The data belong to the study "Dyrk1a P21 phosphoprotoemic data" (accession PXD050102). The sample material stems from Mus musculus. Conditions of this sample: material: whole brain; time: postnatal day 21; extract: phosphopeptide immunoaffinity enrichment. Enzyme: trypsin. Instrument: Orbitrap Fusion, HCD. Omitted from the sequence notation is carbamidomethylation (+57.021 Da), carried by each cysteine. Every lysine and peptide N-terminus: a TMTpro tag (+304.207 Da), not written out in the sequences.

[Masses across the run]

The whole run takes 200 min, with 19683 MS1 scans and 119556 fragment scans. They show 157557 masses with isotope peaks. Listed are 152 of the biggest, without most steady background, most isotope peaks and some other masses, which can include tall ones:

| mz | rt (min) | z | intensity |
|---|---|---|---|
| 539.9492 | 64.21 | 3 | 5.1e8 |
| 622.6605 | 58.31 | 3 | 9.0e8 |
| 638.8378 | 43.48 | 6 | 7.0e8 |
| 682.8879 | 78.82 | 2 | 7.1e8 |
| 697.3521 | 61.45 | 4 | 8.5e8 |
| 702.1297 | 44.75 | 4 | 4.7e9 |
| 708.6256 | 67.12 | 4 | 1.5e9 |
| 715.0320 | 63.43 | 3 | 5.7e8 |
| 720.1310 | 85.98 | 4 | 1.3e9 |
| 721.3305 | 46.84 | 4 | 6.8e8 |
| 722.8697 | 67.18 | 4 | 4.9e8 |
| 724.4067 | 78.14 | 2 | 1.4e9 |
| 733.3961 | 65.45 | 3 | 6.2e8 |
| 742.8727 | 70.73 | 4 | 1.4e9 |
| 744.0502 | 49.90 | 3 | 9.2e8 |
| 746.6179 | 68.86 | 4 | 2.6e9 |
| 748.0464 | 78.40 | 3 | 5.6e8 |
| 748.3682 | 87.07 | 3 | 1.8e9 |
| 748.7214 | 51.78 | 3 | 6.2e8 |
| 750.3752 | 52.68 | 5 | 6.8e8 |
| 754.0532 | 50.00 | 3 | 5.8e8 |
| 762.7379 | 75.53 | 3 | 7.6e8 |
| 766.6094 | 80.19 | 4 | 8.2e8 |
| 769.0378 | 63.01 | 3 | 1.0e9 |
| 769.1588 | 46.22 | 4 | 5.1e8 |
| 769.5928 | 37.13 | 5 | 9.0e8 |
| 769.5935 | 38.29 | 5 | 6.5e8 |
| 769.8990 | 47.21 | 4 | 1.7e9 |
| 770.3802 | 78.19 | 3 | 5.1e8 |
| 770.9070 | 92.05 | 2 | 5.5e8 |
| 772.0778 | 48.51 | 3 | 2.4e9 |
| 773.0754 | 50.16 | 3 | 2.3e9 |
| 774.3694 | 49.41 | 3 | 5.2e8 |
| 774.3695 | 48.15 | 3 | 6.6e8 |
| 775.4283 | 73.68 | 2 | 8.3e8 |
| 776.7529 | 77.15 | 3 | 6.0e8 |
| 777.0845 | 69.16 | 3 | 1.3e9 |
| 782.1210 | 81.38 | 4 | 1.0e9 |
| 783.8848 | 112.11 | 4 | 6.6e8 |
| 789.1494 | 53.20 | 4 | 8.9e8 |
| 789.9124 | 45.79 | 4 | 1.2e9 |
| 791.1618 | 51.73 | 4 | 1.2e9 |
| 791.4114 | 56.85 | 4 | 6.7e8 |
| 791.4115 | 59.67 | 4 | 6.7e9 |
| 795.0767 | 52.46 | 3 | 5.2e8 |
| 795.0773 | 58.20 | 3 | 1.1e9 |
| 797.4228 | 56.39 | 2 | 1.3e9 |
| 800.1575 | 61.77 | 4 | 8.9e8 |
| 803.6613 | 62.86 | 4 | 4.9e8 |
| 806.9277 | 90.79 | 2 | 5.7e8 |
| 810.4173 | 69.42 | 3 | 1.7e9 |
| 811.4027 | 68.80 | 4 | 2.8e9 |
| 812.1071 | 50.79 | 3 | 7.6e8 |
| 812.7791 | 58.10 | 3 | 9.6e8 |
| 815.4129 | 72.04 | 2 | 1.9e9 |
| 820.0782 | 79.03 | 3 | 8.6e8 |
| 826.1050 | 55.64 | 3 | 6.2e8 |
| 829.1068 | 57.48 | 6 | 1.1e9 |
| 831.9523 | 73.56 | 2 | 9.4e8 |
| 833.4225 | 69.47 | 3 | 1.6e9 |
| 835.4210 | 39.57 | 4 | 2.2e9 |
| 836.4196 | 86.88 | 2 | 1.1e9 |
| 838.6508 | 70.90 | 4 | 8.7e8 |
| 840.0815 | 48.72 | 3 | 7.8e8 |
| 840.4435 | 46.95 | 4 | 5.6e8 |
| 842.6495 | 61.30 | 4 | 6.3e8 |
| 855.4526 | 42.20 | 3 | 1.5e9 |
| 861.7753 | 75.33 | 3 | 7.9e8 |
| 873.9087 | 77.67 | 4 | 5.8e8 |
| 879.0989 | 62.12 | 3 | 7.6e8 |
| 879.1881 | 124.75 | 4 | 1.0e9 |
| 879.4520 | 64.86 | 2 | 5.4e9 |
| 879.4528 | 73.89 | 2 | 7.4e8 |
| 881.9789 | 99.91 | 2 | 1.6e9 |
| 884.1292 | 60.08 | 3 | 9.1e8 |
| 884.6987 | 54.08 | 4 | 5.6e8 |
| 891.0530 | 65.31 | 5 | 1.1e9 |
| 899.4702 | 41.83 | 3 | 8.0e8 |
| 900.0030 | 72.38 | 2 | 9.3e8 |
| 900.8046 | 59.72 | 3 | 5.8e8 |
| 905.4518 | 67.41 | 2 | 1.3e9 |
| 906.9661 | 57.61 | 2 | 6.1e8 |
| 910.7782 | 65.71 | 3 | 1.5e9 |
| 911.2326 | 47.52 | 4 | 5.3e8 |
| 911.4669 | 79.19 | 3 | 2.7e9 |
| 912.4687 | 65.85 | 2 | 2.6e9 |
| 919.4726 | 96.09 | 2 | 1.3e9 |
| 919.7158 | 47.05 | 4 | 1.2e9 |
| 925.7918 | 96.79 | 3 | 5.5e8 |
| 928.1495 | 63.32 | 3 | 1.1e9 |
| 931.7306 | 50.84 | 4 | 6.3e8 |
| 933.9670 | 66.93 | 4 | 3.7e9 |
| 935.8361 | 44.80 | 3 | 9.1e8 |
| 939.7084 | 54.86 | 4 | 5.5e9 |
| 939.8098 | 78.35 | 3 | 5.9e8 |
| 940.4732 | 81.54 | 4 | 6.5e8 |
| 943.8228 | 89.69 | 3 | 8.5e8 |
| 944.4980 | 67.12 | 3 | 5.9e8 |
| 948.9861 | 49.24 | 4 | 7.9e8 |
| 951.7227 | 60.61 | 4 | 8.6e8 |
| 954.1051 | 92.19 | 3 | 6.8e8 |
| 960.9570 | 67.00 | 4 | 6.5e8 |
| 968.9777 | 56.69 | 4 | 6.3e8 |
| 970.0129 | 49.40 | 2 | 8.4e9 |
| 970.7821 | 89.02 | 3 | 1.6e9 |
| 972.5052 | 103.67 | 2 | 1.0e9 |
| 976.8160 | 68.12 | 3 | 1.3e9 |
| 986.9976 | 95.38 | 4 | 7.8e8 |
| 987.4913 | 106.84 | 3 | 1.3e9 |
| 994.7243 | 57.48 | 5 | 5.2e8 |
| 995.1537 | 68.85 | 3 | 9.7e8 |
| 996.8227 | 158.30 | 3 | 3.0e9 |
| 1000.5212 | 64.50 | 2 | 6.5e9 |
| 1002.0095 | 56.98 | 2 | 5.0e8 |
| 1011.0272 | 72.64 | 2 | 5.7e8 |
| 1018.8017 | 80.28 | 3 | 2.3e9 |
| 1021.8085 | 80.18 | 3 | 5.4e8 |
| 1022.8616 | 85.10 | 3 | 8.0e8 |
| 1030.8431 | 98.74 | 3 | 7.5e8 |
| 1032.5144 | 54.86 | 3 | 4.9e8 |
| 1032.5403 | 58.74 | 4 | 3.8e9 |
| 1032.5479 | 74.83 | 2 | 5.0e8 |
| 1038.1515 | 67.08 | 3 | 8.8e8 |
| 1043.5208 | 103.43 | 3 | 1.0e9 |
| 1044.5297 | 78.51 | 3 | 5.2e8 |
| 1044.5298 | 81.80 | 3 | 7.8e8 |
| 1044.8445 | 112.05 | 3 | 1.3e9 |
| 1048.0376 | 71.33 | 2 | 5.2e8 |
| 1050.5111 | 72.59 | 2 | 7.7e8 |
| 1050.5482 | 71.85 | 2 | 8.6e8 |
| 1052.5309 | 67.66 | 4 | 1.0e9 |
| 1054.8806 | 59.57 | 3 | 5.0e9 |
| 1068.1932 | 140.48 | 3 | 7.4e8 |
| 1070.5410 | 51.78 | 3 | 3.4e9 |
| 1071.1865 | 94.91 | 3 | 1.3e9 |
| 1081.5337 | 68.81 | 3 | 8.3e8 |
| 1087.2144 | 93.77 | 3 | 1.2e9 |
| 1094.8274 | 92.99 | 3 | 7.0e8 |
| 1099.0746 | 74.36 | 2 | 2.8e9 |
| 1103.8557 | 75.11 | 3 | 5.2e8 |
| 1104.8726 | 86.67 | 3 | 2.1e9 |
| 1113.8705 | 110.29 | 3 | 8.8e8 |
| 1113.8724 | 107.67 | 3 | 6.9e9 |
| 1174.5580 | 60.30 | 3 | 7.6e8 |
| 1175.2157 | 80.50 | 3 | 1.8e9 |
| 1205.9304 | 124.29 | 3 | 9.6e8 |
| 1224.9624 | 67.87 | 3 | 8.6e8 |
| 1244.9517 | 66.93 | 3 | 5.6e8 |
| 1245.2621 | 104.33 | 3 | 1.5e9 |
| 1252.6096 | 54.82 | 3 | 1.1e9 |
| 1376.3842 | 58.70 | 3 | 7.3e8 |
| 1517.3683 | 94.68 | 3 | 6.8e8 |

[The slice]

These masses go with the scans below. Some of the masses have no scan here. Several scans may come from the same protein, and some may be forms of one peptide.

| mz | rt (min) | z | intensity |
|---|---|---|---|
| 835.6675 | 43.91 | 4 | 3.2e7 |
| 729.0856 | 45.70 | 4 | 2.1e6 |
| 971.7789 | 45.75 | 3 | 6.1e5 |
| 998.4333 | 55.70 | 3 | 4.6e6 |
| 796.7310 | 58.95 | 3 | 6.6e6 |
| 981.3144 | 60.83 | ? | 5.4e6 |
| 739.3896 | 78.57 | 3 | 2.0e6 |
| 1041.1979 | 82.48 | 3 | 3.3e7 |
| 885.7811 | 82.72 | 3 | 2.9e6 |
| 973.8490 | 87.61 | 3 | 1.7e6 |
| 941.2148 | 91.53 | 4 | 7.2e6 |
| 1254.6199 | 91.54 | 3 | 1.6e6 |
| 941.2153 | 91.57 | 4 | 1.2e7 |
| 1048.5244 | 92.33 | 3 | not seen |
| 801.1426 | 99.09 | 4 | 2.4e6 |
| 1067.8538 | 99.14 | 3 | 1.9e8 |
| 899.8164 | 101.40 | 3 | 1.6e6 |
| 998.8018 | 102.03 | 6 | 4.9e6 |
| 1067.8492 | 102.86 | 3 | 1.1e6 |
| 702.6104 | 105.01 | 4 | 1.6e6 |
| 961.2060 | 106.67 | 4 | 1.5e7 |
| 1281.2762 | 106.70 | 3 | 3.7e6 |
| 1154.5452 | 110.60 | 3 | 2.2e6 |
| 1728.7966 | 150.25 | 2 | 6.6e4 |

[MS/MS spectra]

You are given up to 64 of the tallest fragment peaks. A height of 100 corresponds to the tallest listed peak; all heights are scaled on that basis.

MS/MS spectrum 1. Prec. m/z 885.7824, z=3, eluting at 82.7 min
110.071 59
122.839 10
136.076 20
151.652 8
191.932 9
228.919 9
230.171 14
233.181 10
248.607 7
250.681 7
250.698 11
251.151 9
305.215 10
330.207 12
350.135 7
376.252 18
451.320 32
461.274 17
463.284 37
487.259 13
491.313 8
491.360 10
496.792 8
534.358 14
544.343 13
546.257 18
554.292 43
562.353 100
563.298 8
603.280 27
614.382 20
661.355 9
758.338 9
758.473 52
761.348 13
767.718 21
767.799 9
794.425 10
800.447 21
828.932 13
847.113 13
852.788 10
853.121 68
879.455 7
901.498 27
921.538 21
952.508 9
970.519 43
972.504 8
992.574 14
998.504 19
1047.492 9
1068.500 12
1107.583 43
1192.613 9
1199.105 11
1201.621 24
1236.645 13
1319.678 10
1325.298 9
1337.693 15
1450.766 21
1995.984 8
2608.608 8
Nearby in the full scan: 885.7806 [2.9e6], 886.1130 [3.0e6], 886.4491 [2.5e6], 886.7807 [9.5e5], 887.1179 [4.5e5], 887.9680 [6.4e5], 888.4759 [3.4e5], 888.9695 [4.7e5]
Proposed peptide: ASVPVYADETLHS(+79.97)TGEYK [0.99]
Protein: Adherens junction-associated protein 1 (Ajap1, A2ALI5)
Labelled peaks:
* 451.320 = y_1 +K
* 614.382 = y_2 +Y
* 800.447 = y_4 +GE
* 901.498 = y_5 +T
* 1068.500 = y_6 +S(+79.97)
* 603.280 = y_7++ +H
* 1047.492 = y_15++
* 376.252 = b_1 +A
* 463.284 = b_2 +S
* 562.353 = b_3 +V
* 758.473 = b_5 +PV
* 921.538 = b_6 +Y
* 992.574 = b_7 +A
* 1236.645 = b_9 +DE
* 1337.693 = b_10 +T
* 1450.766 = b_11 +L
* 794.425 = b_12++ +H
* 970.519 = y_6-H3PO4
* 554.292 = y_7-H3PO4++
* 661.355 = y_9-H3PO4++
* 1995.984 = y_15-H3PO4
* 998.504 = y_15-H3PO4++
* 544.343 = b_3-H2O
* 1319.678 = b_10-H2O
* 828.932 = b_13-H3PO4++
* 879.455 = b_14-H3PO4++
* 534.358 = a_3
* 853.121 = prec-H3PO4+++
* 251.151 = internal LH
* 350.135 = internal YAD
* 546.257 = internal PVYAD
* 110.071 = imm H
* 136.076 = imm Y
* 305.215 = whole tag

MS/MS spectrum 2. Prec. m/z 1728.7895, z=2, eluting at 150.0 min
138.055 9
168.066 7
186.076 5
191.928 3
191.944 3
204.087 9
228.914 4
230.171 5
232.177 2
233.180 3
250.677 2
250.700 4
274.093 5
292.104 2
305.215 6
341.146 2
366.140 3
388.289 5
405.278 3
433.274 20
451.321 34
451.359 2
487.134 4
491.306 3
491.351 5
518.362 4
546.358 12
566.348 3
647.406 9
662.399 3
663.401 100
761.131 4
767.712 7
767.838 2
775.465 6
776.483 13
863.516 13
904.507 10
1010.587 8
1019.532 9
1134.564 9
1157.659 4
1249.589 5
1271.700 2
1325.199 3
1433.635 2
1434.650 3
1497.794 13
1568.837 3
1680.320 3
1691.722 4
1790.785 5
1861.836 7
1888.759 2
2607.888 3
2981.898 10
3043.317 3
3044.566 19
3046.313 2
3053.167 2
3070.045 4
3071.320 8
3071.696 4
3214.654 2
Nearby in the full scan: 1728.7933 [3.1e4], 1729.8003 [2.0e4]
Proposed peptide: QITQEDDDS(+79.97)DEEVAPENFFSLPDK [0.99]
Protein: Papillary Renal Cell carcinoma (Translocation-associated) (Prcc, Q9EQC8)
Labelled peaks:
* 451.321 = y_1 +K
* 566.348 = y_2 +D
* 663.401 = y_3 +P
* 776.483 = y_4 +L
* 863.516 = y_5 +S
* 1010.587 = y_6 +F
* 1157.659 = y_7 +F
* 1271.700 = y_8 +N
* 1497.794 = y_10 +PE
* 1568.837 = y_11 +A
* 433.274 = b_1 +Q
* 546.358 = b_2 +I
* 647.406 = b_3 +T
* 775.465 = b_4 +Q
* 904.507 = b_5 +E
* 1019.532 = b_6 +D
* 1134.564 = b_7 +D
* 1249.589 = b_8 +D
* 1888.759 = b_13
* 1433.635 = b_10-H3PO4
* 1691.722 = b_12-H3PO4
* 1790.785 = b_13-H3PO4
* 1861.836 = b_14-H3PO4
* 405.278 = a_1
* 518.362 = a_2
* 341.146 = internal PEN
* 305.215 = whole tag
* 1434.650 = b_10-H3PO4 iso1

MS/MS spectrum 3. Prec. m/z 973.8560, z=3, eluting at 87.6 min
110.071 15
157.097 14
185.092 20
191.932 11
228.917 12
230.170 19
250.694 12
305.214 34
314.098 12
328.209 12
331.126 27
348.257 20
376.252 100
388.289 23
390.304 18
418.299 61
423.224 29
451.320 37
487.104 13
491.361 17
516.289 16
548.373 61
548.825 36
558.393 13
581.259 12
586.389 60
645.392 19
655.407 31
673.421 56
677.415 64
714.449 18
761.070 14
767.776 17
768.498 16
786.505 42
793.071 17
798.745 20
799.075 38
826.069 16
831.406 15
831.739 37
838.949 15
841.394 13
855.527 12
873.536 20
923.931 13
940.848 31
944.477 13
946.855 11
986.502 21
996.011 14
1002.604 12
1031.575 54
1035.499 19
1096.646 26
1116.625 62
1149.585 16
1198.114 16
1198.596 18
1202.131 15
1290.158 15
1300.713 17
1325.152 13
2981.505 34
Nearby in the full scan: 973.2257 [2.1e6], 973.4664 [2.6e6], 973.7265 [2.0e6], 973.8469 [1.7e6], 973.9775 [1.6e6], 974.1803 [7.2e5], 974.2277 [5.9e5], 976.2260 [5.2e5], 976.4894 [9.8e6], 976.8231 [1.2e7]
Proposed peptide: LPEAGVRS(+79.97)PPEGAEIPGAEPEK at M+1 [0.80]
Protein: UPF0500 protein C1orf216 homolog (Q8BP99), if the peptide is right
Labelled peaks:
* 451.320 = y_1 +K
* 677.415 = y_3 +PE
* 1031.575 = y_7
* 516.289 = y_7++
* 418.299 = b_1 +L
* 944.477 = b_15++
* 1202.131 = y_21-H3PO4++
* 1096.646 = b_8-H3PO4
* 548.825 = b_8-H3PO4++
* 838.949 = b_14-H3PO4++
* 390.304 = a_1
* 940.848 = prec-H3PO4+++
* 581.259 = internal PPEGAE
* 305.214 = whole tag

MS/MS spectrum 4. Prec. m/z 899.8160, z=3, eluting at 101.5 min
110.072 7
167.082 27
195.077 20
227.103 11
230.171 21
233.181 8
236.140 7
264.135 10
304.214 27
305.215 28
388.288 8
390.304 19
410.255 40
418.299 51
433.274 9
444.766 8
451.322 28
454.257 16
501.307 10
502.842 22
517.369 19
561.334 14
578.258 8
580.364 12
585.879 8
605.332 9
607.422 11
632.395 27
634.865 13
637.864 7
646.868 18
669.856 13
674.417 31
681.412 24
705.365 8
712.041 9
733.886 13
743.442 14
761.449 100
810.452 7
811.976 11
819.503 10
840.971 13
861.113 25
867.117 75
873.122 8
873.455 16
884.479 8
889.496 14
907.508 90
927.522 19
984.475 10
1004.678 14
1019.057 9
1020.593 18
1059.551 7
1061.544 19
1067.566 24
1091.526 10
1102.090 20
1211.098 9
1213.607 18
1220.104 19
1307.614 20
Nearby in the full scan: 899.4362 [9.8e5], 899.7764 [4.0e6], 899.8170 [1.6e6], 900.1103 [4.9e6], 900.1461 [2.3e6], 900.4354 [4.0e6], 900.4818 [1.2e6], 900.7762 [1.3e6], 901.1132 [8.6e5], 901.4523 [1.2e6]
Proposed peptide: QQLSPS(+79.97)PGQEAGILPETEK [0.85]
Protein: Cytoplasmic polyadenylation element-binding protein 4 (Cpeb4, Q7TN98)
Labelled peaks:
* 451.322 = y_1 +K
* 580.364 = y_2 +E
* 681.412 = y_3 +T
* 810.452 = y_4 +E
* 907.508 = y_5 +P
* 454.257 = y_5++
* 1020.593 = y_6 +L
* 433.274 = b_1 +Q
* 561.334 = b_2 +Q
* 674.417 = b_3 +L
* 761.449 = b_4 +S
* 889.496 = y_5-H2O
* 743.442 = b_4-H2O
* 927.522 = b_6-H3PO4
* 305.215 = whole tag

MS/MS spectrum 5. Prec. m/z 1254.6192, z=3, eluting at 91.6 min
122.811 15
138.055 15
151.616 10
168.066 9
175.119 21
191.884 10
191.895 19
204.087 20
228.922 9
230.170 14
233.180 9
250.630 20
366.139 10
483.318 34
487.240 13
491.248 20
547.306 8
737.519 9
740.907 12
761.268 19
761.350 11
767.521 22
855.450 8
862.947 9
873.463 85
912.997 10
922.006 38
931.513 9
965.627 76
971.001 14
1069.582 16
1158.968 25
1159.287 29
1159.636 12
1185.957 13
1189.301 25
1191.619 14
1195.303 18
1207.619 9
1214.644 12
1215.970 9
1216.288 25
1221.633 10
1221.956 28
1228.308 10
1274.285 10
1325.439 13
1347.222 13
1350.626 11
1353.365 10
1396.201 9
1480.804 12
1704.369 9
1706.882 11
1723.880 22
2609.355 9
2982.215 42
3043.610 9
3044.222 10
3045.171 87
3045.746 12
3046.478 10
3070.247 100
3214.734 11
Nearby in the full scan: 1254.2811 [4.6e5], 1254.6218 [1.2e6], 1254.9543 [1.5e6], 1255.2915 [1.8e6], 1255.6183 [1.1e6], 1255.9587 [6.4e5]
Proposed peptide: KLDPDTSDCT(+79.97)PEKDLT(+79.97)PTQCVLR [0.90]
Protein: Mitogen-activated protein kinase kinase kinase 12 (Map3k12, Q60700)
Labelled peaks:
* 175.119 = y_1 +R
* 547.306 = y_4 +CVL
* 873.463 = y_7 +PTQ
* 971.001 = y_13++
* 737.519 = b_1 +K
* 965.627 = b_3 +LD
* 483.318 = b_3++
* 1480.804 = b_8
* 740.907 = b_8++
* 855.450 = y_7-H2O
* 1069.582 = y_9-H3PO4
* 922.006 = y_13-H3PO4++
* 1723.880 = b_10-H3PO4
* 1396.201 = b_16-H3PO4++
* 1221.956 = prec-H3PO4+++

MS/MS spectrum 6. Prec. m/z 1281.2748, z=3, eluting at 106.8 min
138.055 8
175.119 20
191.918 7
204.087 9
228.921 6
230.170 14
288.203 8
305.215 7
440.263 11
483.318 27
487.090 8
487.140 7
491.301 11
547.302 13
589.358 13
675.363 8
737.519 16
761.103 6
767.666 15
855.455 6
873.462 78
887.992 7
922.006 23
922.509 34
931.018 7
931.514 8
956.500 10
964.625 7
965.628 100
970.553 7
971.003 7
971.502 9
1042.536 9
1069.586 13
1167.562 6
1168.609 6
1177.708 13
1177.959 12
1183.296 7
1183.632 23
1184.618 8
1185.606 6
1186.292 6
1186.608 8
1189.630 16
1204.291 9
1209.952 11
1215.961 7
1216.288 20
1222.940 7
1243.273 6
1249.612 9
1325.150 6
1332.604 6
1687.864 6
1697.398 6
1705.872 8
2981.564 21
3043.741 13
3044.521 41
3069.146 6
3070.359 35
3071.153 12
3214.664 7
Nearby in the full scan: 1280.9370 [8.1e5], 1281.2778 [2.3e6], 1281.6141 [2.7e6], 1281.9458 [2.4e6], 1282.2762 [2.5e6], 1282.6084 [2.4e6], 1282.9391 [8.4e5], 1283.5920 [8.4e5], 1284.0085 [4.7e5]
Compared with scan 5, this peptide measures about 79.97 Da heavier. The peaks in common include that scan's b_1, b_3, b_3++, y_1, y_4, y_7 and y_13++.
Proposed peptide: KLDPDTS(+79.97)DCT(+79.97)PEKDLT(+79.97)PTQCVLR [0.60]; KLDPDT(+79.97)SDCT(+79.97)PEKDLT(+79.97)PTQCVLR [0.25]; KLDPDT(+79.97)S(+79.97)DCTPEKDLT(+79.97)PTQCVLR [0.15]
Protein: Mitogen-activated protein kinase kinase kinase 12 (Map3k12, Q60700)
Labelled peaks (first sequence):
* 175.119 = y_1 +R
* 288.203 = y_2 +L
* 547.302 = y_4 +CV
* 675.363 = y_5 +Q
* 873.462 = y_7 +PT
* 1167.562 = y_9 +LT(+79.97)
* 971.003 = y_13++
* 737.519 = b_1 +K
* 965.628 = b_3 +LD
* 483.318 = b_3++
* 1177.708 = b_5 +PD
* 589.358 = b_5++
* 855.455 = y_7-H2O
* 956.500 = y_8-H3PO4
* 1069.586 = y_9-H3PO4
* 1184.618 = y_10-H3PO4
* 922.006 = y_13-H3PO4++
* 305.215 = whole tag
* 922.509 = y_13-H3PO4++ iso1
* 971.502 = y_13++ iso1

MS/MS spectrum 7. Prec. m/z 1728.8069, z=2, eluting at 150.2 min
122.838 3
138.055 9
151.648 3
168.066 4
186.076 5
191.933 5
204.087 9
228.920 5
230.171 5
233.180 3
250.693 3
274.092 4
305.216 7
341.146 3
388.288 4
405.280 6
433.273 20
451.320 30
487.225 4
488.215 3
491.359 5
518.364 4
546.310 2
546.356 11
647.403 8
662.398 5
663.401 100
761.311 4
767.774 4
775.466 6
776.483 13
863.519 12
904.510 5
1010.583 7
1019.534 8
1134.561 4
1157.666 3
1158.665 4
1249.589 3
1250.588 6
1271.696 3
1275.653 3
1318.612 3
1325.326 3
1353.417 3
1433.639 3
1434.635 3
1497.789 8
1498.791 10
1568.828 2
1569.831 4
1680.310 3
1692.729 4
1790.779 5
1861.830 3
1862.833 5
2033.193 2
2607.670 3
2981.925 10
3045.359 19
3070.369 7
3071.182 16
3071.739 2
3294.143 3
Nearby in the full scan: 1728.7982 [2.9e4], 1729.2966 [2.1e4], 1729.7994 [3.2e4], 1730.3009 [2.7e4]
Same precursor as scan 2 and at about the same time. Shared peaks include that scan's y_1, y_3, y_4, y_5, y_6, y_8, y_10 and y_11.
Proposed peptide: QITQEDDDS(+79.97)DEEVAPENFFSLPDK [0.99]
Protein: Papillary Renal Cell carcinoma (Translocation-associated) (Prcc, Q9EQC8)
Labelled peaks:
* 451.320 = y_1 +K
* 663.401 = y_3 +PD
* 776.483 = y_4 +L
* 863.519 = y_5 +S
* 1010.583 = y_6 +F
* 1271.696 = y_8 +NF
* 1497.789 = y_10 +PE
* 1568.828 = y_11 +A
* 433.273 = b_1 +Q
* 546.356 = b_2 +I
* 647.403 = b_3 +T
* 775.466 = b_4 +Q
* 904.510 = b_5 +E
* 1019.534 = b_6 +D
* 1134.561 = b_7 +D
* 1249.589 = b_8 +D
* 1318.612 = b_9-H3PO4
* 1433.639 = b_10-H3PO4
* 1790.779 = b_13-H3PO4
* 1861.830 = b_14-H3PO4
* 405.280 = a_1
* 518.364 = a_2
* 341.146 = internal PEN
* 488.215 = internal PENF
* 305.216 = whole tag
* 1434.635 = b_10-H3PO4 iso1
* 1498.791 = y_10 iso1
* 1569.831 = y_11 iso1
* 1862.833 = b_14-H3PO4 iso1

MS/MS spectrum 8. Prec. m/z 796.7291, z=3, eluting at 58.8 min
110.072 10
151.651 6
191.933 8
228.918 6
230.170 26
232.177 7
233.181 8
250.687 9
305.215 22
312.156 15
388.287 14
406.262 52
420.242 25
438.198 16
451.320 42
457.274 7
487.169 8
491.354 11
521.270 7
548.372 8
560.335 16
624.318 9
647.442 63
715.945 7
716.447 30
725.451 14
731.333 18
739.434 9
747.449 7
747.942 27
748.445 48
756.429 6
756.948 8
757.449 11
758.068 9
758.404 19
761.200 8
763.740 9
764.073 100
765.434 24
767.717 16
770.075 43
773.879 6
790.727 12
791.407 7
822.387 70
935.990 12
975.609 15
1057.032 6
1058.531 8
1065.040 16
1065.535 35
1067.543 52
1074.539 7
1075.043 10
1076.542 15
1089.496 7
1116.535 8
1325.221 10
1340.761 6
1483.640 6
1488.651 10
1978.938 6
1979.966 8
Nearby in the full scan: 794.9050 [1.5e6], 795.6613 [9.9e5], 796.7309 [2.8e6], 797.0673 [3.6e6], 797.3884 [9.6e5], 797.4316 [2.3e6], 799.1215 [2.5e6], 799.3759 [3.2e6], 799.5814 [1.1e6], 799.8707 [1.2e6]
Proposed peptide: DYTGCSTSERLS(+79.97)PVK [0.75]
Protein: Myelin protein zero-like protein 1 (Mpzl1, Q3TEW6), if the peptide is right
Labelled peaks:
* 451.320 = y_1 +K
* 647.442 = y_3 +PV
* 420.242 = b_1 +D
* 731.333 = b_10++
* 935.990 = y_14-H3PO4++
* 822.387 = b_12-H3PO4++
* 764.073 = prec-H3PO4+++
* 790.727 = prec-H2O+++
* 305.215 = whole tag

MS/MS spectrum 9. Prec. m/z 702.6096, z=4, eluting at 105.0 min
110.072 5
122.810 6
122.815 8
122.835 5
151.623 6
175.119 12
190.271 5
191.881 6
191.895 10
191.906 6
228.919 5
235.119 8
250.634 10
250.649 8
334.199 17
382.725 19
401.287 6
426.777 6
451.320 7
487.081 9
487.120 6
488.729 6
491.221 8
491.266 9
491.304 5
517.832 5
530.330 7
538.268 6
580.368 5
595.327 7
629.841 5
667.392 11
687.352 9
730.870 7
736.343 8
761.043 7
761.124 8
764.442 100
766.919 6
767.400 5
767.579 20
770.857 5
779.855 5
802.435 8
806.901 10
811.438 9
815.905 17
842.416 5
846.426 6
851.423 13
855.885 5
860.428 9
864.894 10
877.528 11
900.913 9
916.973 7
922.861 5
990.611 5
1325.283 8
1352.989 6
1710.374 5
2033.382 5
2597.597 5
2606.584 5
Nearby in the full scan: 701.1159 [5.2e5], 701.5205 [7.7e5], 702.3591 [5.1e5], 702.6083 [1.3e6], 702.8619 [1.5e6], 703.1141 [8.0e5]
Proposed peptide: KDS(+79.97)LGS(+79.97)DSSTAIIPHELIR [0.99]
Protein: Suppressor of fused homolog (Sufu, Q9Z0P7)
Labelled peaks:
* 175.119 = y_1 +R
* 401.287 = y_3 +LI
* 530.330 = y_4 +E
* 667.392 = y_5 +H
* 334.199 = y_5++
* 764.442 = y_6 +P
* 382.725 = y_6++
* 877.528 = y_7 +I
* 990.611 = y_8 +I
* 426.777 = b_2++ +KD
* 595.327 = b_5++ +S(+79.97)LG
* 736.343 = b_7++ +S(+79.97)D
* 779.855 = b_8++ +S
* 517.832 = b_4-H3PO4++
* 629.841 = b_6-H3PO4++
* 687.352 = b_7-H3PO4++
* 730.870 = b_8-H3PO4++
* 770.857 = b_8-H2O++
* 864.894 = b_10-H2O++
* 860.428 = b_11-H3PO4++
* 916.973 = b_12-H3PO4++
* 235.119 = internal PH
* 110.072 = imm H

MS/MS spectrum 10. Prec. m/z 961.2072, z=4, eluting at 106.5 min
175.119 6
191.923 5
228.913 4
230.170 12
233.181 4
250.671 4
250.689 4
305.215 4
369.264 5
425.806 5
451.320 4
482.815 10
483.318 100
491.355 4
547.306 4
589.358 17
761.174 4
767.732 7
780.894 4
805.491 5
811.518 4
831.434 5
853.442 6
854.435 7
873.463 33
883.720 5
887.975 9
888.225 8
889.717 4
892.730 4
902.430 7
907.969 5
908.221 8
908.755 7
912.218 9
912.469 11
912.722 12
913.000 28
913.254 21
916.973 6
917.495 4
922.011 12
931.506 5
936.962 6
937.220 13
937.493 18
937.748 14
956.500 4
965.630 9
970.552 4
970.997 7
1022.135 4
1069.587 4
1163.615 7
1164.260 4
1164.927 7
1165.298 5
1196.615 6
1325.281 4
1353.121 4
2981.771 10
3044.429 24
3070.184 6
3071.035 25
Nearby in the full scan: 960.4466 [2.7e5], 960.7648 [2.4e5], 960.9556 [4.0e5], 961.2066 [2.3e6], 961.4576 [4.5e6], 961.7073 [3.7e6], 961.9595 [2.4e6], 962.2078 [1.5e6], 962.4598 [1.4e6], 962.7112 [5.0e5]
Compared with scan 5, this peptide measures about 79.96 Da heavier. Recurring here: that scan's b_3, b_3++, y_1, y_4, y_7 and y_13++. Shifted by that mass, divided by the ion's charge: that scan's b_8++ to 780.894.
Proposed peptide: KLDPDTS(+79.97)DCT(+79.97)PEKDLT(+79.97)PTQCVLR [0.60]; KLDPDT(+79.97)SDCT(+79.97)PEKDLT(+79.97)PTQCVLR [0.35]
Protein: Mitogen-activated protein kinase kinase kinase 12 (Map3k12, Q60700)
Labelled peaks (first sequence):
* 175.119 = y_1 +R
* 547.306 = y_4 +CVL
* 873.463 = y_7 +PTQ
* 970.997 = y_13++
* 369.264 = b_1++ +K
* 425.806 = b_2++ +L
* 965.630 = b_3 +D
* 483.318 = b_3++
* 589.358 = b_5++ +PD
* 780.894 = b_8++ +TS(+79.97)D
* 956.500 = y_8-H3PO4
* 1069.587 = y_9-H3PO4
* 922.011 = y_13-H3PO4++
* 902.430 = b_10-H3PO4++
* 305.215 = whole tag

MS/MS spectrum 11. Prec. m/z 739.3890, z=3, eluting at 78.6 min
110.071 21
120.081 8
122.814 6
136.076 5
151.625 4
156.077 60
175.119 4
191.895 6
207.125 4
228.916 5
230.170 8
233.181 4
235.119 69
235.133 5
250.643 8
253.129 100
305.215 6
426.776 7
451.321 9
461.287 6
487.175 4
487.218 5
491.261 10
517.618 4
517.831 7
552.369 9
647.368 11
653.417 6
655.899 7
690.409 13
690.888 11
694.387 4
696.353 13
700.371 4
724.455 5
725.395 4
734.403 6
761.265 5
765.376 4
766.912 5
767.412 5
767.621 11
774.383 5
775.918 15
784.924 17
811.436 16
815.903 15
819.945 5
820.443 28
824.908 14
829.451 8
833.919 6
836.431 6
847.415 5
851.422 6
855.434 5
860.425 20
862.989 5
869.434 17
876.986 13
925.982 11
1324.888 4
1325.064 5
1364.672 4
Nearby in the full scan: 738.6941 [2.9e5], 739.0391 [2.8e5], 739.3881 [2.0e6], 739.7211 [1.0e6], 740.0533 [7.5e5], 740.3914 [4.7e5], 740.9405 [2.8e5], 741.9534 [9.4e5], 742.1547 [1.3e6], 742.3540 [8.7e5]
Proposed peptide: KDS(+79.97)LGSDSSTAIIPH [0.95]
Protein: Suppressor of fused homolog (Sufu, Q9Z0P7)
Labelled peaks:
* 156.077 = y_1 +H
* 253.129 = y_2 +P
* 426.776 = b_2++ +KD
* 696.353 = b_7++
* 833.919 = b_10++ +SST
* 869.434 = b_11++ +A
* 925.982 = b_12++ +I
* 235.119 = y_2-H2O
* 461.287 = b_3-H3PO4++
* 517.831 = b_4-H3PO4++
* 647.368 = b_7-H3PO4++
* 690.888 = b_8-H3PO4++
* 734.403 = b_9-H3PO4++
* 774.383 = b_9-H2O++
* 784.924 = b_10-H3PO4++
* 824.908 = b_10-H2O++
* 820.443 = b_11-H3PO4++
* 860.425 = b_11-H2O++
* 876.986 = b_12-H3PO4++
* 110.071 = imm H
* 305.215 = whole tag

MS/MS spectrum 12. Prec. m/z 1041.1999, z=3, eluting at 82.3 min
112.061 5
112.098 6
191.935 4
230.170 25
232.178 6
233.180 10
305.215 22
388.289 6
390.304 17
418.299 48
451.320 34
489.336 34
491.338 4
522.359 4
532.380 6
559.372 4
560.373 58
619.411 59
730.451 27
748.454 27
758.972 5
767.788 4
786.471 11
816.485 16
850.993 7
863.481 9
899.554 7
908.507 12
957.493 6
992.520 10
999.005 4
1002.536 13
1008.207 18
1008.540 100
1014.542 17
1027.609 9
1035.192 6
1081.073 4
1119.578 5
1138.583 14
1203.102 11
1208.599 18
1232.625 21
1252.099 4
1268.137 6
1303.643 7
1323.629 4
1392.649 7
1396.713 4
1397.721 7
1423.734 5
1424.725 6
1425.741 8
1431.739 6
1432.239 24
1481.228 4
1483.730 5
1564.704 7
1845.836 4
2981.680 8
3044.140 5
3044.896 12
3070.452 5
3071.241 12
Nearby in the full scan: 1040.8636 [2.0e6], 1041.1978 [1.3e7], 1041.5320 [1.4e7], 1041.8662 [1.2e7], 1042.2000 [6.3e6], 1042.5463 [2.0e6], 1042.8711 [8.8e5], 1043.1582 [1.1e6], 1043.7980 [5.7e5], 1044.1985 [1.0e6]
Proposed peptide: IAAPELQKGDS(+79.97)DSEEDEPAK [0.99]
Protein: Papillary Renal Cell carcinoma (Translocation-associated) (Prcc, Q9EQC8)
Labelled peaks:
* 451.320 = y_1 +K
* 522.359 = y_2 +A
* 619.411 = y_3 +P
* 748.454 = y_4 +E
* 863.481 = y_5 +D
* 992.520 = y_6 +E
* 1208.599 = y_8 +SE
* 1323.629 = y_9 +D
* 418.299 = b_1 +I
* 489.336 = b_2 +A
* 560.373 = b_3 +A
* 786.471 = b_5 +PE
* 899.554 = b_6 +L
* 1027.609 = b_7 +Q
* 758.972 = b_9++ +KG
* 816.485 = b_10++ +D
* 957.493 = b_12++ +S(+79.97)D
* 1252.099 = b_17++
* 1392.649 = y_10-H3PO4
* 1564.704 = y_12-H3PO4
* 999.005 = y_13-H3PO4++
* 1119.578 = y_15-H3PO4++
* 1232.625 = y_17-H3PO4++
* 1268.137 = y_18-H3PO4++
* 850.993 = b_11-H3PO4++
* 908.507 = b_12-H3PO4++
* 1081.073 = b_15-H3PO4++
* 1138.583 = b_16-H3PO4++
* 1203.102 = b_17-H3PO4++
* 390.304 = a_1
* 532.380 = a_3
* 1008.540 = prec-H3PO4+++
* 1035.192 = prec-H2O+++
* 305.215 = whole tag

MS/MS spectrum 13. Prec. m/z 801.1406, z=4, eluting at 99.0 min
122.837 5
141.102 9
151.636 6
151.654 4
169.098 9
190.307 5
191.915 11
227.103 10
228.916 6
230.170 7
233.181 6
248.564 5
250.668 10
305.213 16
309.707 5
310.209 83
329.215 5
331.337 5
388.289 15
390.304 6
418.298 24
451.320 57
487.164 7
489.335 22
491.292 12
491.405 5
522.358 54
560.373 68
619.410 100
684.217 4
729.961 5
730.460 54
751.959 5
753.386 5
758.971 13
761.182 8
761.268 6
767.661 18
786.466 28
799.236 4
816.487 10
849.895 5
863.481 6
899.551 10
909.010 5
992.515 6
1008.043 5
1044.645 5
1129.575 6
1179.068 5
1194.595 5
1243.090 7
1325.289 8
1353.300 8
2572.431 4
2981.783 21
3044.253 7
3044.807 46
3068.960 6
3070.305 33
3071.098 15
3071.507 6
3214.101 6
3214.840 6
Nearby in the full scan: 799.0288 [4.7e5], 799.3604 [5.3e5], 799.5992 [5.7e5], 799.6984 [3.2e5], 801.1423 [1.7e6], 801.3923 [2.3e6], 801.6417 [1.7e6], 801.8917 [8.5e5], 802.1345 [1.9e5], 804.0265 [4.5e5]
Compared with scan 12, the neutral mass is about 79.96 Da heavier. Shared peaks include scan 12's b_6, b_9++, b_10++, y_1, y_2, y_3, y_5 and y_6.
Proposed peptide: IAAPELQKGDS(+79.97)DS(+79.97)EEDEPAK [0.99]
Protein: Papillary Renal Cell carcinoma (Translocation-associated) (Prcc, Q9EQC8)
Labelled peaks:
* 451.320 = y_1 +K
* 522.358 = y_2 +A
* 619.410 = y_3 +P
* 310.209 = y_3++
* 863.481 = y_5 +DE
* 992.515 = y_6 +E
* 418.298 = b_1 +I
* 489.335 = b_2 +A
* 560.373 = b_3 +A
* 786.466 = b_5 +PE
* 899.551 = b_6 +L
* 730.460 = b_8++ +QK
* 758.971 = b_9++ +G
* 816.487 = b_10++ +D
* 1243.090 = b_17-H3PO4++
* 390.304 = a_1
* 141.102 = internal AP-CO
* 169.098 = internal AP
* 227.103 = internal PE
* 305.213 = whole tag

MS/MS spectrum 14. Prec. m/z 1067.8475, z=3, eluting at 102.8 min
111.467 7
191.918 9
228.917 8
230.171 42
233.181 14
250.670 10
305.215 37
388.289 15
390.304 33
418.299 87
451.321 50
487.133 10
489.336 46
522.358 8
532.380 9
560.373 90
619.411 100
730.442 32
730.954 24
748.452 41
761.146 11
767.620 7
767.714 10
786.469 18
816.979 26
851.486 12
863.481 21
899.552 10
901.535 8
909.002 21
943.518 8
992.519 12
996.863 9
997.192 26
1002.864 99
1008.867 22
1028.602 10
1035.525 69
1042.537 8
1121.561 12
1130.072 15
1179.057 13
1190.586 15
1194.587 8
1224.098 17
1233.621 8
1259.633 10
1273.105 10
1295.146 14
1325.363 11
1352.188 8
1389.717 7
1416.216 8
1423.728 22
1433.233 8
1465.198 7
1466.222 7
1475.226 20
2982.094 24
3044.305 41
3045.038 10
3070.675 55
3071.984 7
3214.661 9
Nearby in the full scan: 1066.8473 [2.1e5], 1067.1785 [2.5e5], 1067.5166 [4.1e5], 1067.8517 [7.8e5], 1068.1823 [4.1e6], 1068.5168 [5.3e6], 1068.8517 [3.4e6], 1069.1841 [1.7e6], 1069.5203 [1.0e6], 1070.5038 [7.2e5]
Same neutral mass as scan 13, at another charge, but 4 min later. Shared peaks include scan 13's b_3, b_5, b_6, y_1, y_2, y_3, y_5 and y_6.
Proposed peptide: IAAPELQKGDS(+79.97)DS(+79.97)EEDEPAK [0.99]
Protein: Papillary Renal Cell carcinoma (Translocation-associated) (Prcc, Q9EQC8)
Labelled peaks:
* 451.321 = y_1 +K
* 522.358 = y_2 +A
* 619.411 = y_3 +P
* 748.452 = y_4 +E
* 863.481 = y_5 +D
* 992.519 = y_6 +E
* 1121.561 = y_7 +E
* 418.299 = b_1 +I
* 489.336 = b_2 +A
* 560.373 = b_3 +A
* 786.469 = b_5 +PE
* 899.552 = b_6 +L
* 730.442 = y_4-H2O
* 1190.586 = y_8-H3PO4
* 390.304 = a_1
* 532.380 = a_3
* 305.215 = whole tag

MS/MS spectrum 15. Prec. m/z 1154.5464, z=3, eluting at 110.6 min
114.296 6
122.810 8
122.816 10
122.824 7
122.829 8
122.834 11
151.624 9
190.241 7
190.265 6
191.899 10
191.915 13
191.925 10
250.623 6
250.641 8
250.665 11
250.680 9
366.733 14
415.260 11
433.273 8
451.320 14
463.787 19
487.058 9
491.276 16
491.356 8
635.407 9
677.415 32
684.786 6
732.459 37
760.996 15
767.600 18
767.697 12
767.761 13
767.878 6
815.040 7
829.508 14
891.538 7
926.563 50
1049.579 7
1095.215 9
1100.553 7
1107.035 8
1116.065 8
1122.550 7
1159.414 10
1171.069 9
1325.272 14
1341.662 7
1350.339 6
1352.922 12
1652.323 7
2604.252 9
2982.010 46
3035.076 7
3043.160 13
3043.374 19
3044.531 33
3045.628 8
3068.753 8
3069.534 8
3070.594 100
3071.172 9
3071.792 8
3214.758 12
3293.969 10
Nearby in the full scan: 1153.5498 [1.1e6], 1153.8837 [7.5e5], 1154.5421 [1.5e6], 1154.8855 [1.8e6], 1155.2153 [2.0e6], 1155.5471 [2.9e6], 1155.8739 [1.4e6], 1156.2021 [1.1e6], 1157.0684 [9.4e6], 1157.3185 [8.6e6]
Proposed peptide: no confident match

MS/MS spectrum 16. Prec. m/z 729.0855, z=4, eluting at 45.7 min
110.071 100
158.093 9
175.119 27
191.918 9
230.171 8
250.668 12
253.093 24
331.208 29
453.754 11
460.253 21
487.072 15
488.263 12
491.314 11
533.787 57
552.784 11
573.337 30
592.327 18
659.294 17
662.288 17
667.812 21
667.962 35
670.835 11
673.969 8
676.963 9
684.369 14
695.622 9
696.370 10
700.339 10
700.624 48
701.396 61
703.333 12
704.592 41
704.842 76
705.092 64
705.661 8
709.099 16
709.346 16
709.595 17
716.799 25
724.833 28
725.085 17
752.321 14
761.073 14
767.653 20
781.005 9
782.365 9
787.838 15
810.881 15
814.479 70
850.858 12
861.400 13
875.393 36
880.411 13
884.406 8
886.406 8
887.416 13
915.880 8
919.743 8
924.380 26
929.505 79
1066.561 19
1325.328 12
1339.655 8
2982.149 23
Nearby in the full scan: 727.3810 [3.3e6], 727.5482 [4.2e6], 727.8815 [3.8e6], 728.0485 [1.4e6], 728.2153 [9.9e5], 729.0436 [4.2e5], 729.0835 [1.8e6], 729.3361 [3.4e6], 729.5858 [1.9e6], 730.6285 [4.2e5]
Proposed peptide: TGESARS(+79.97)EDDAASGEHDIQIEGVR [0.90]; TGES(+79.97)ARSEDDAASGEHDIQIEGVR [0.10]
Protein: Synaptic vesicle 2-related protein (Svop, Q8BFT9)
Labelled peaks (first sequence):
* 175.119 = y_1 +R
* 331.208 = y_3 +GV
* 460.253 = y_4 +E
* 573.337 = y_5 +I
* 701.396 = y_6 +Q
* 814.479 = y_7 +I
* 929.505 = y_8 +D
* 1066.561 = y_9 +H
* 533.787 = y_9++
* 1339.655 = y_12 +SGE
* 592.327 = b_3 +TGE
* 453.754 = b_6++ +SAR
* 659.294 = b_9++ +S(+79.97)ED
* 716.799 = b_10++ +D
* 752.321 = b_11++ +A
* 787.838 = b_12++ +A
* 924.380 = b_15++ +SGE
* 662.288 = b_16+++ +H
* 700.624 = b_17+++ +D
* 781.005 = b_19+++ +IQ
* 158.093 = y_1-NH3
* 684.369 = y_6-NH3
* 488.263 = b_7-H3PO4++
* 552.784 = b_8-H3PO4++
* 667.812 = b_10-H3PO4++
* 703.333 = b_11-H3PO4++
* 782.365 = b_13-H3PO4++
* 810.881 = b_14-H3PO4++
* 850.858 = b_14-H2O++
* 875.393 = b_15-H3PO4++
* 915.880 = b_15-NH3++
* 704.592 = prec-H3PO4++++
* 724.833 = prec-NH3++++
* 253.093 = internal HD
* 110.071 = imm H
* 704.842 = prec-H3PO4++++ iso1
* 705.092 = prec-H3PO4++++ iso2
* 725.085 = prec-NH3++++ iso1

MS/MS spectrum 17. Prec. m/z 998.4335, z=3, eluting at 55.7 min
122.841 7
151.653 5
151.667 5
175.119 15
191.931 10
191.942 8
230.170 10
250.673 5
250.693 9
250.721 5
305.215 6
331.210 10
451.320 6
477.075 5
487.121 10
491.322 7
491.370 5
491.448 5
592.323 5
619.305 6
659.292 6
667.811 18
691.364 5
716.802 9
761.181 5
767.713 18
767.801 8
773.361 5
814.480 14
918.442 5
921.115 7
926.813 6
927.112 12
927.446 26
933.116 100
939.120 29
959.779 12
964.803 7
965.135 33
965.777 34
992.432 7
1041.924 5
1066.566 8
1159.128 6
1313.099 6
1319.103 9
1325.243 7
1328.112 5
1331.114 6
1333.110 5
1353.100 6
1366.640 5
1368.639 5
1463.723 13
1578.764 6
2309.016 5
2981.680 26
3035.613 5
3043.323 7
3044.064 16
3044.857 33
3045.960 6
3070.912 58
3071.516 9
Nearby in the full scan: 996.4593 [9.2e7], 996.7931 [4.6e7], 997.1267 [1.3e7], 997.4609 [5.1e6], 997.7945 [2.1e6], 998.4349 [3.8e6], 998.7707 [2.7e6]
Proposed peptide: TGES(+79.97)ARSEDDAAS(+79.97)GEHDIQIEGVR [0.50]; TGESARS(+79.97)EDDAAS(+79.97)GEHDIQIEGVR [0.40]
Protein: Synaptic vesicle 2-related protein (Svop, Q8BFT9)
Labelled peaks (first sequence):
* 175.119 = y_1 +R
* 331.210 = y_3 +GV
* 814.480 = y_7
* 1066.566 = y_9 +HD
* 592.323 = b_3 +TGE
* 659.292 = b_9++
* 716.802 = b_10++ +D
* 1463.723 = y_14-H3PO4
* 1578.764 = y_15-H3PO4
* 667.811 = b_10-H3PO4++
* 965.777 = prec-H3PO4+++
* 992.432 = prec-H2O+++
* 305.215 = whole tag

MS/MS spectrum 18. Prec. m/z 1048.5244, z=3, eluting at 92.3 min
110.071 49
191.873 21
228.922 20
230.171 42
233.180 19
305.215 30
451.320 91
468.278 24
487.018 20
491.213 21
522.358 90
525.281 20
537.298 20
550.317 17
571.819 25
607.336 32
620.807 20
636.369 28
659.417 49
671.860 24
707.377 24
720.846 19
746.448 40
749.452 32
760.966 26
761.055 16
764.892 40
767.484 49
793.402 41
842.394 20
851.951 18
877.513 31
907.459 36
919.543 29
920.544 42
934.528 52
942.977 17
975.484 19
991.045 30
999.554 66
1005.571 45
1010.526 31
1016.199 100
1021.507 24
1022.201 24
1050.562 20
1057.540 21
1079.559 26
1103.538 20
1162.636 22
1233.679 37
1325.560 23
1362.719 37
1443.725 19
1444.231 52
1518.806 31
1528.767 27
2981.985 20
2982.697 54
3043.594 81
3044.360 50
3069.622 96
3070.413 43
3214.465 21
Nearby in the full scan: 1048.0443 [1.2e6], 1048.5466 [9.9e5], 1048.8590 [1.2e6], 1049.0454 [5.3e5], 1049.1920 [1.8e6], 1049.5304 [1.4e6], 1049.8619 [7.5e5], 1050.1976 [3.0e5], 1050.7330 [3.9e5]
Proposed peptide: ALQESSHREWGQEMVGRGTNSAGVPR [0.60]
Protein: Synaptic vesicle 2-related protein (Svop, Q8BFT9), if the peptide is right
Labelled peaks:
* 746.448 = b_4
* 1057.540 = b_7 +SSH
* 607.336 = b_8++ +R
* 671.860 = b_9++ +E
* 1528.767 = b_10 +W
* 764.892 = b_10++
* 793.402 = b_11++ +G
* 1103.538 = y_20-H2O++
* 110.071 = imm H
* 305.215 = whole tag

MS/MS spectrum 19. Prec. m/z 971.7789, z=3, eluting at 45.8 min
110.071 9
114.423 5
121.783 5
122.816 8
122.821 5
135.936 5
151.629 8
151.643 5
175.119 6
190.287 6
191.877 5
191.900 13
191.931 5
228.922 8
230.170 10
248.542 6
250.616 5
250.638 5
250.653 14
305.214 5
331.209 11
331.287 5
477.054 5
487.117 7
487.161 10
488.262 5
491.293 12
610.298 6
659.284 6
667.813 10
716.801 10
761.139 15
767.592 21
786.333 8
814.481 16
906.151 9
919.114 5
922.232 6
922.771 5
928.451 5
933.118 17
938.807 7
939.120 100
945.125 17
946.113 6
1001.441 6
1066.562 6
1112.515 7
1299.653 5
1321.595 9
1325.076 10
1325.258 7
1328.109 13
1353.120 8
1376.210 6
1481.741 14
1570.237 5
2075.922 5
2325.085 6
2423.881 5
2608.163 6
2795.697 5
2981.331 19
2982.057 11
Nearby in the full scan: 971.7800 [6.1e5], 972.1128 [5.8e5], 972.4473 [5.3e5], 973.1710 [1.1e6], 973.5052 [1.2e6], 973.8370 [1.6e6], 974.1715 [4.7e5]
The same neutral mass as scan 16, at another charge and at about the same time. Recurring here: that scan's b_9++, b_10++, y_1, y_3, y_7 and y_9.
Proposed peptide: TGESARS(+79.97)EDDAASGEHDIQIEGVR [0.55]; TGES(+79.97)ARSEDDAASGEHDIQIEGVR [0.30]; T(+79.97)GESARSEDDAASGEHDIQIEGVR [0.05]
Protein: Synaptic vesicle 2-related protein (Svop, Q8BFT9)
Labelled peaks (first sequence):
* 175.119 = y_1 +R
* 331.209 = y_3 +GV
* 814.481 = y_7
* 1066.562 = y_9 +HD
* 1481.741 = y_14
* 659.284 = b_9++
* 716.801 = b_10++ +D
* 1112.515 = y_21-H3PO4++
* 488.262 = b_7-H3PO4++
* 610.298 = b_9-H3PO4++
* 667.813 = b_10-H3PO4++
* 1001.441 = b_17-H3PO4++
* 939.120 = prec-H3PO4+++
* 110.071 = imm H
* 305.214 = whole tag

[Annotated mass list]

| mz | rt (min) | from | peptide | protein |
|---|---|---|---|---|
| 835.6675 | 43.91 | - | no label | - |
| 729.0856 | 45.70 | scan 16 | TGESARS(+79.97)EDDAASGEHDIQIEGVR (site uncertain) | Svop |
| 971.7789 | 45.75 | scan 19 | TGESARS(+79.97)EDDAASGEHDIQIEGVR (site uncertain) | Svop |
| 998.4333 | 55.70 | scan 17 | TGES(+79.97)ARSEDDAAS(+79.97)GEHDIQIEGVR (site uncertain) | Svop |
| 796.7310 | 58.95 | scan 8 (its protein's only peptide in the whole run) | DYTGCSTSERLS(+79.97)PVK (uncertain) | Mpzl1, if the peptide is right (rests on one peptide) |
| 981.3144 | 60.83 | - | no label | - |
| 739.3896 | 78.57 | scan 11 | KDS(+79.97)LGSDSSTAIIPH | Sufu |
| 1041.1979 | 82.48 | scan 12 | IAAPELQKGDS(+79.97)DSEEDEPAK | Prcc |
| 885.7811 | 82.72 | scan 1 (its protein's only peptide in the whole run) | ASVPVYADETLHS(+79.97)TGEYK | Ajap1 (rests on one peptide) |
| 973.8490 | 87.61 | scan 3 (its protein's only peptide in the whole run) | LPEAGVRS(+79.97)PPEGAEIPGAEPEK at M+1 (uncertain) | UPF0500 protein C1orf216 homolog (Q8BP99), if the peptide is right (rests on one peptide) |
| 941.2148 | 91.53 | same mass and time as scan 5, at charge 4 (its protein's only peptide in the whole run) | KLDPDTSDCT(+79.97)PEKDLT(+79.97)PTQCVLR | Map3k12 (rests on one peptide) |
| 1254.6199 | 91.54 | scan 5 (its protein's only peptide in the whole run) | KLDPDTSDCT(+79.97)PEKDLT(+79.97)PTQCVLR | Map3k12 (rests on one peptide) |
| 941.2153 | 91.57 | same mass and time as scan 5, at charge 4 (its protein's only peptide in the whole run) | KLDPDTSDCT(+79.97)PEKDLT(+79.97)PTQCVLR | Map3k12 (rests on one peptide) |
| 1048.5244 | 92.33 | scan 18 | ALQESSHREWGQEMVGRGTNSAGVPR (uncertain) | Svop, if the peptide is right |
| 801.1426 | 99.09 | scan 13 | IAAPELQKGDS(+79.97)DS(+79.97)EEDEPAK | Prcc |
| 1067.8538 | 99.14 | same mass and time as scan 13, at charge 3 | IAAPELQKGDS(+79.97)DS(+79.97)EEDEPAK | Prcc |
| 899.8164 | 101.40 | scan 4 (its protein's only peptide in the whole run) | QQLSPS(+79.97)PGQEAGILPETEK | Cpeb4 (rests on one peptide) |
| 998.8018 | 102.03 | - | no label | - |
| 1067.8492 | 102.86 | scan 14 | IAAPELQKGDS(+79.97)DS(+79.97)EEDEPAK | Prcc |
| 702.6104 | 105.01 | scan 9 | KDS(+79.97)LGS(+79.97)DSSTAIIPHELIR | Sufu |
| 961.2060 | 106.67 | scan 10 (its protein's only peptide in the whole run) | KLDPDTS(+79.97)DCT(+79.97)PEKDLT(+79.97)PTQCVLR (site uncertain) | Map3k12 (rests on one peptide) |
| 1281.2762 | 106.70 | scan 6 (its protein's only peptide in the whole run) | KLDPDTS(+79.97)DCT(+79.97)PEKDLT(+79.97)PTQCVLR (site uncertain) | Map3k12 (rests on one peptide) |
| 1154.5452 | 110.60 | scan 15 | no label | - |
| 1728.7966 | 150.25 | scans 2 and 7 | QITQEDDDS(+79.97)DEEVAPENFFSLPDK | Prcc |

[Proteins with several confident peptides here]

- Scans 2, 7, 12, 13 and 14: 2 peptides of Papillary Renal Cell carcinoma (Translocation-associated) (Prcc, Q9EQC8). These scans cover residues 147-166 and 259-282 of its 491 residues.
- Scans 9 and 11: 2 peptides of Suppressor of fused homolog (Sufu, Q9Z0P7). These scans cover residues 344-362 of its 484 residues.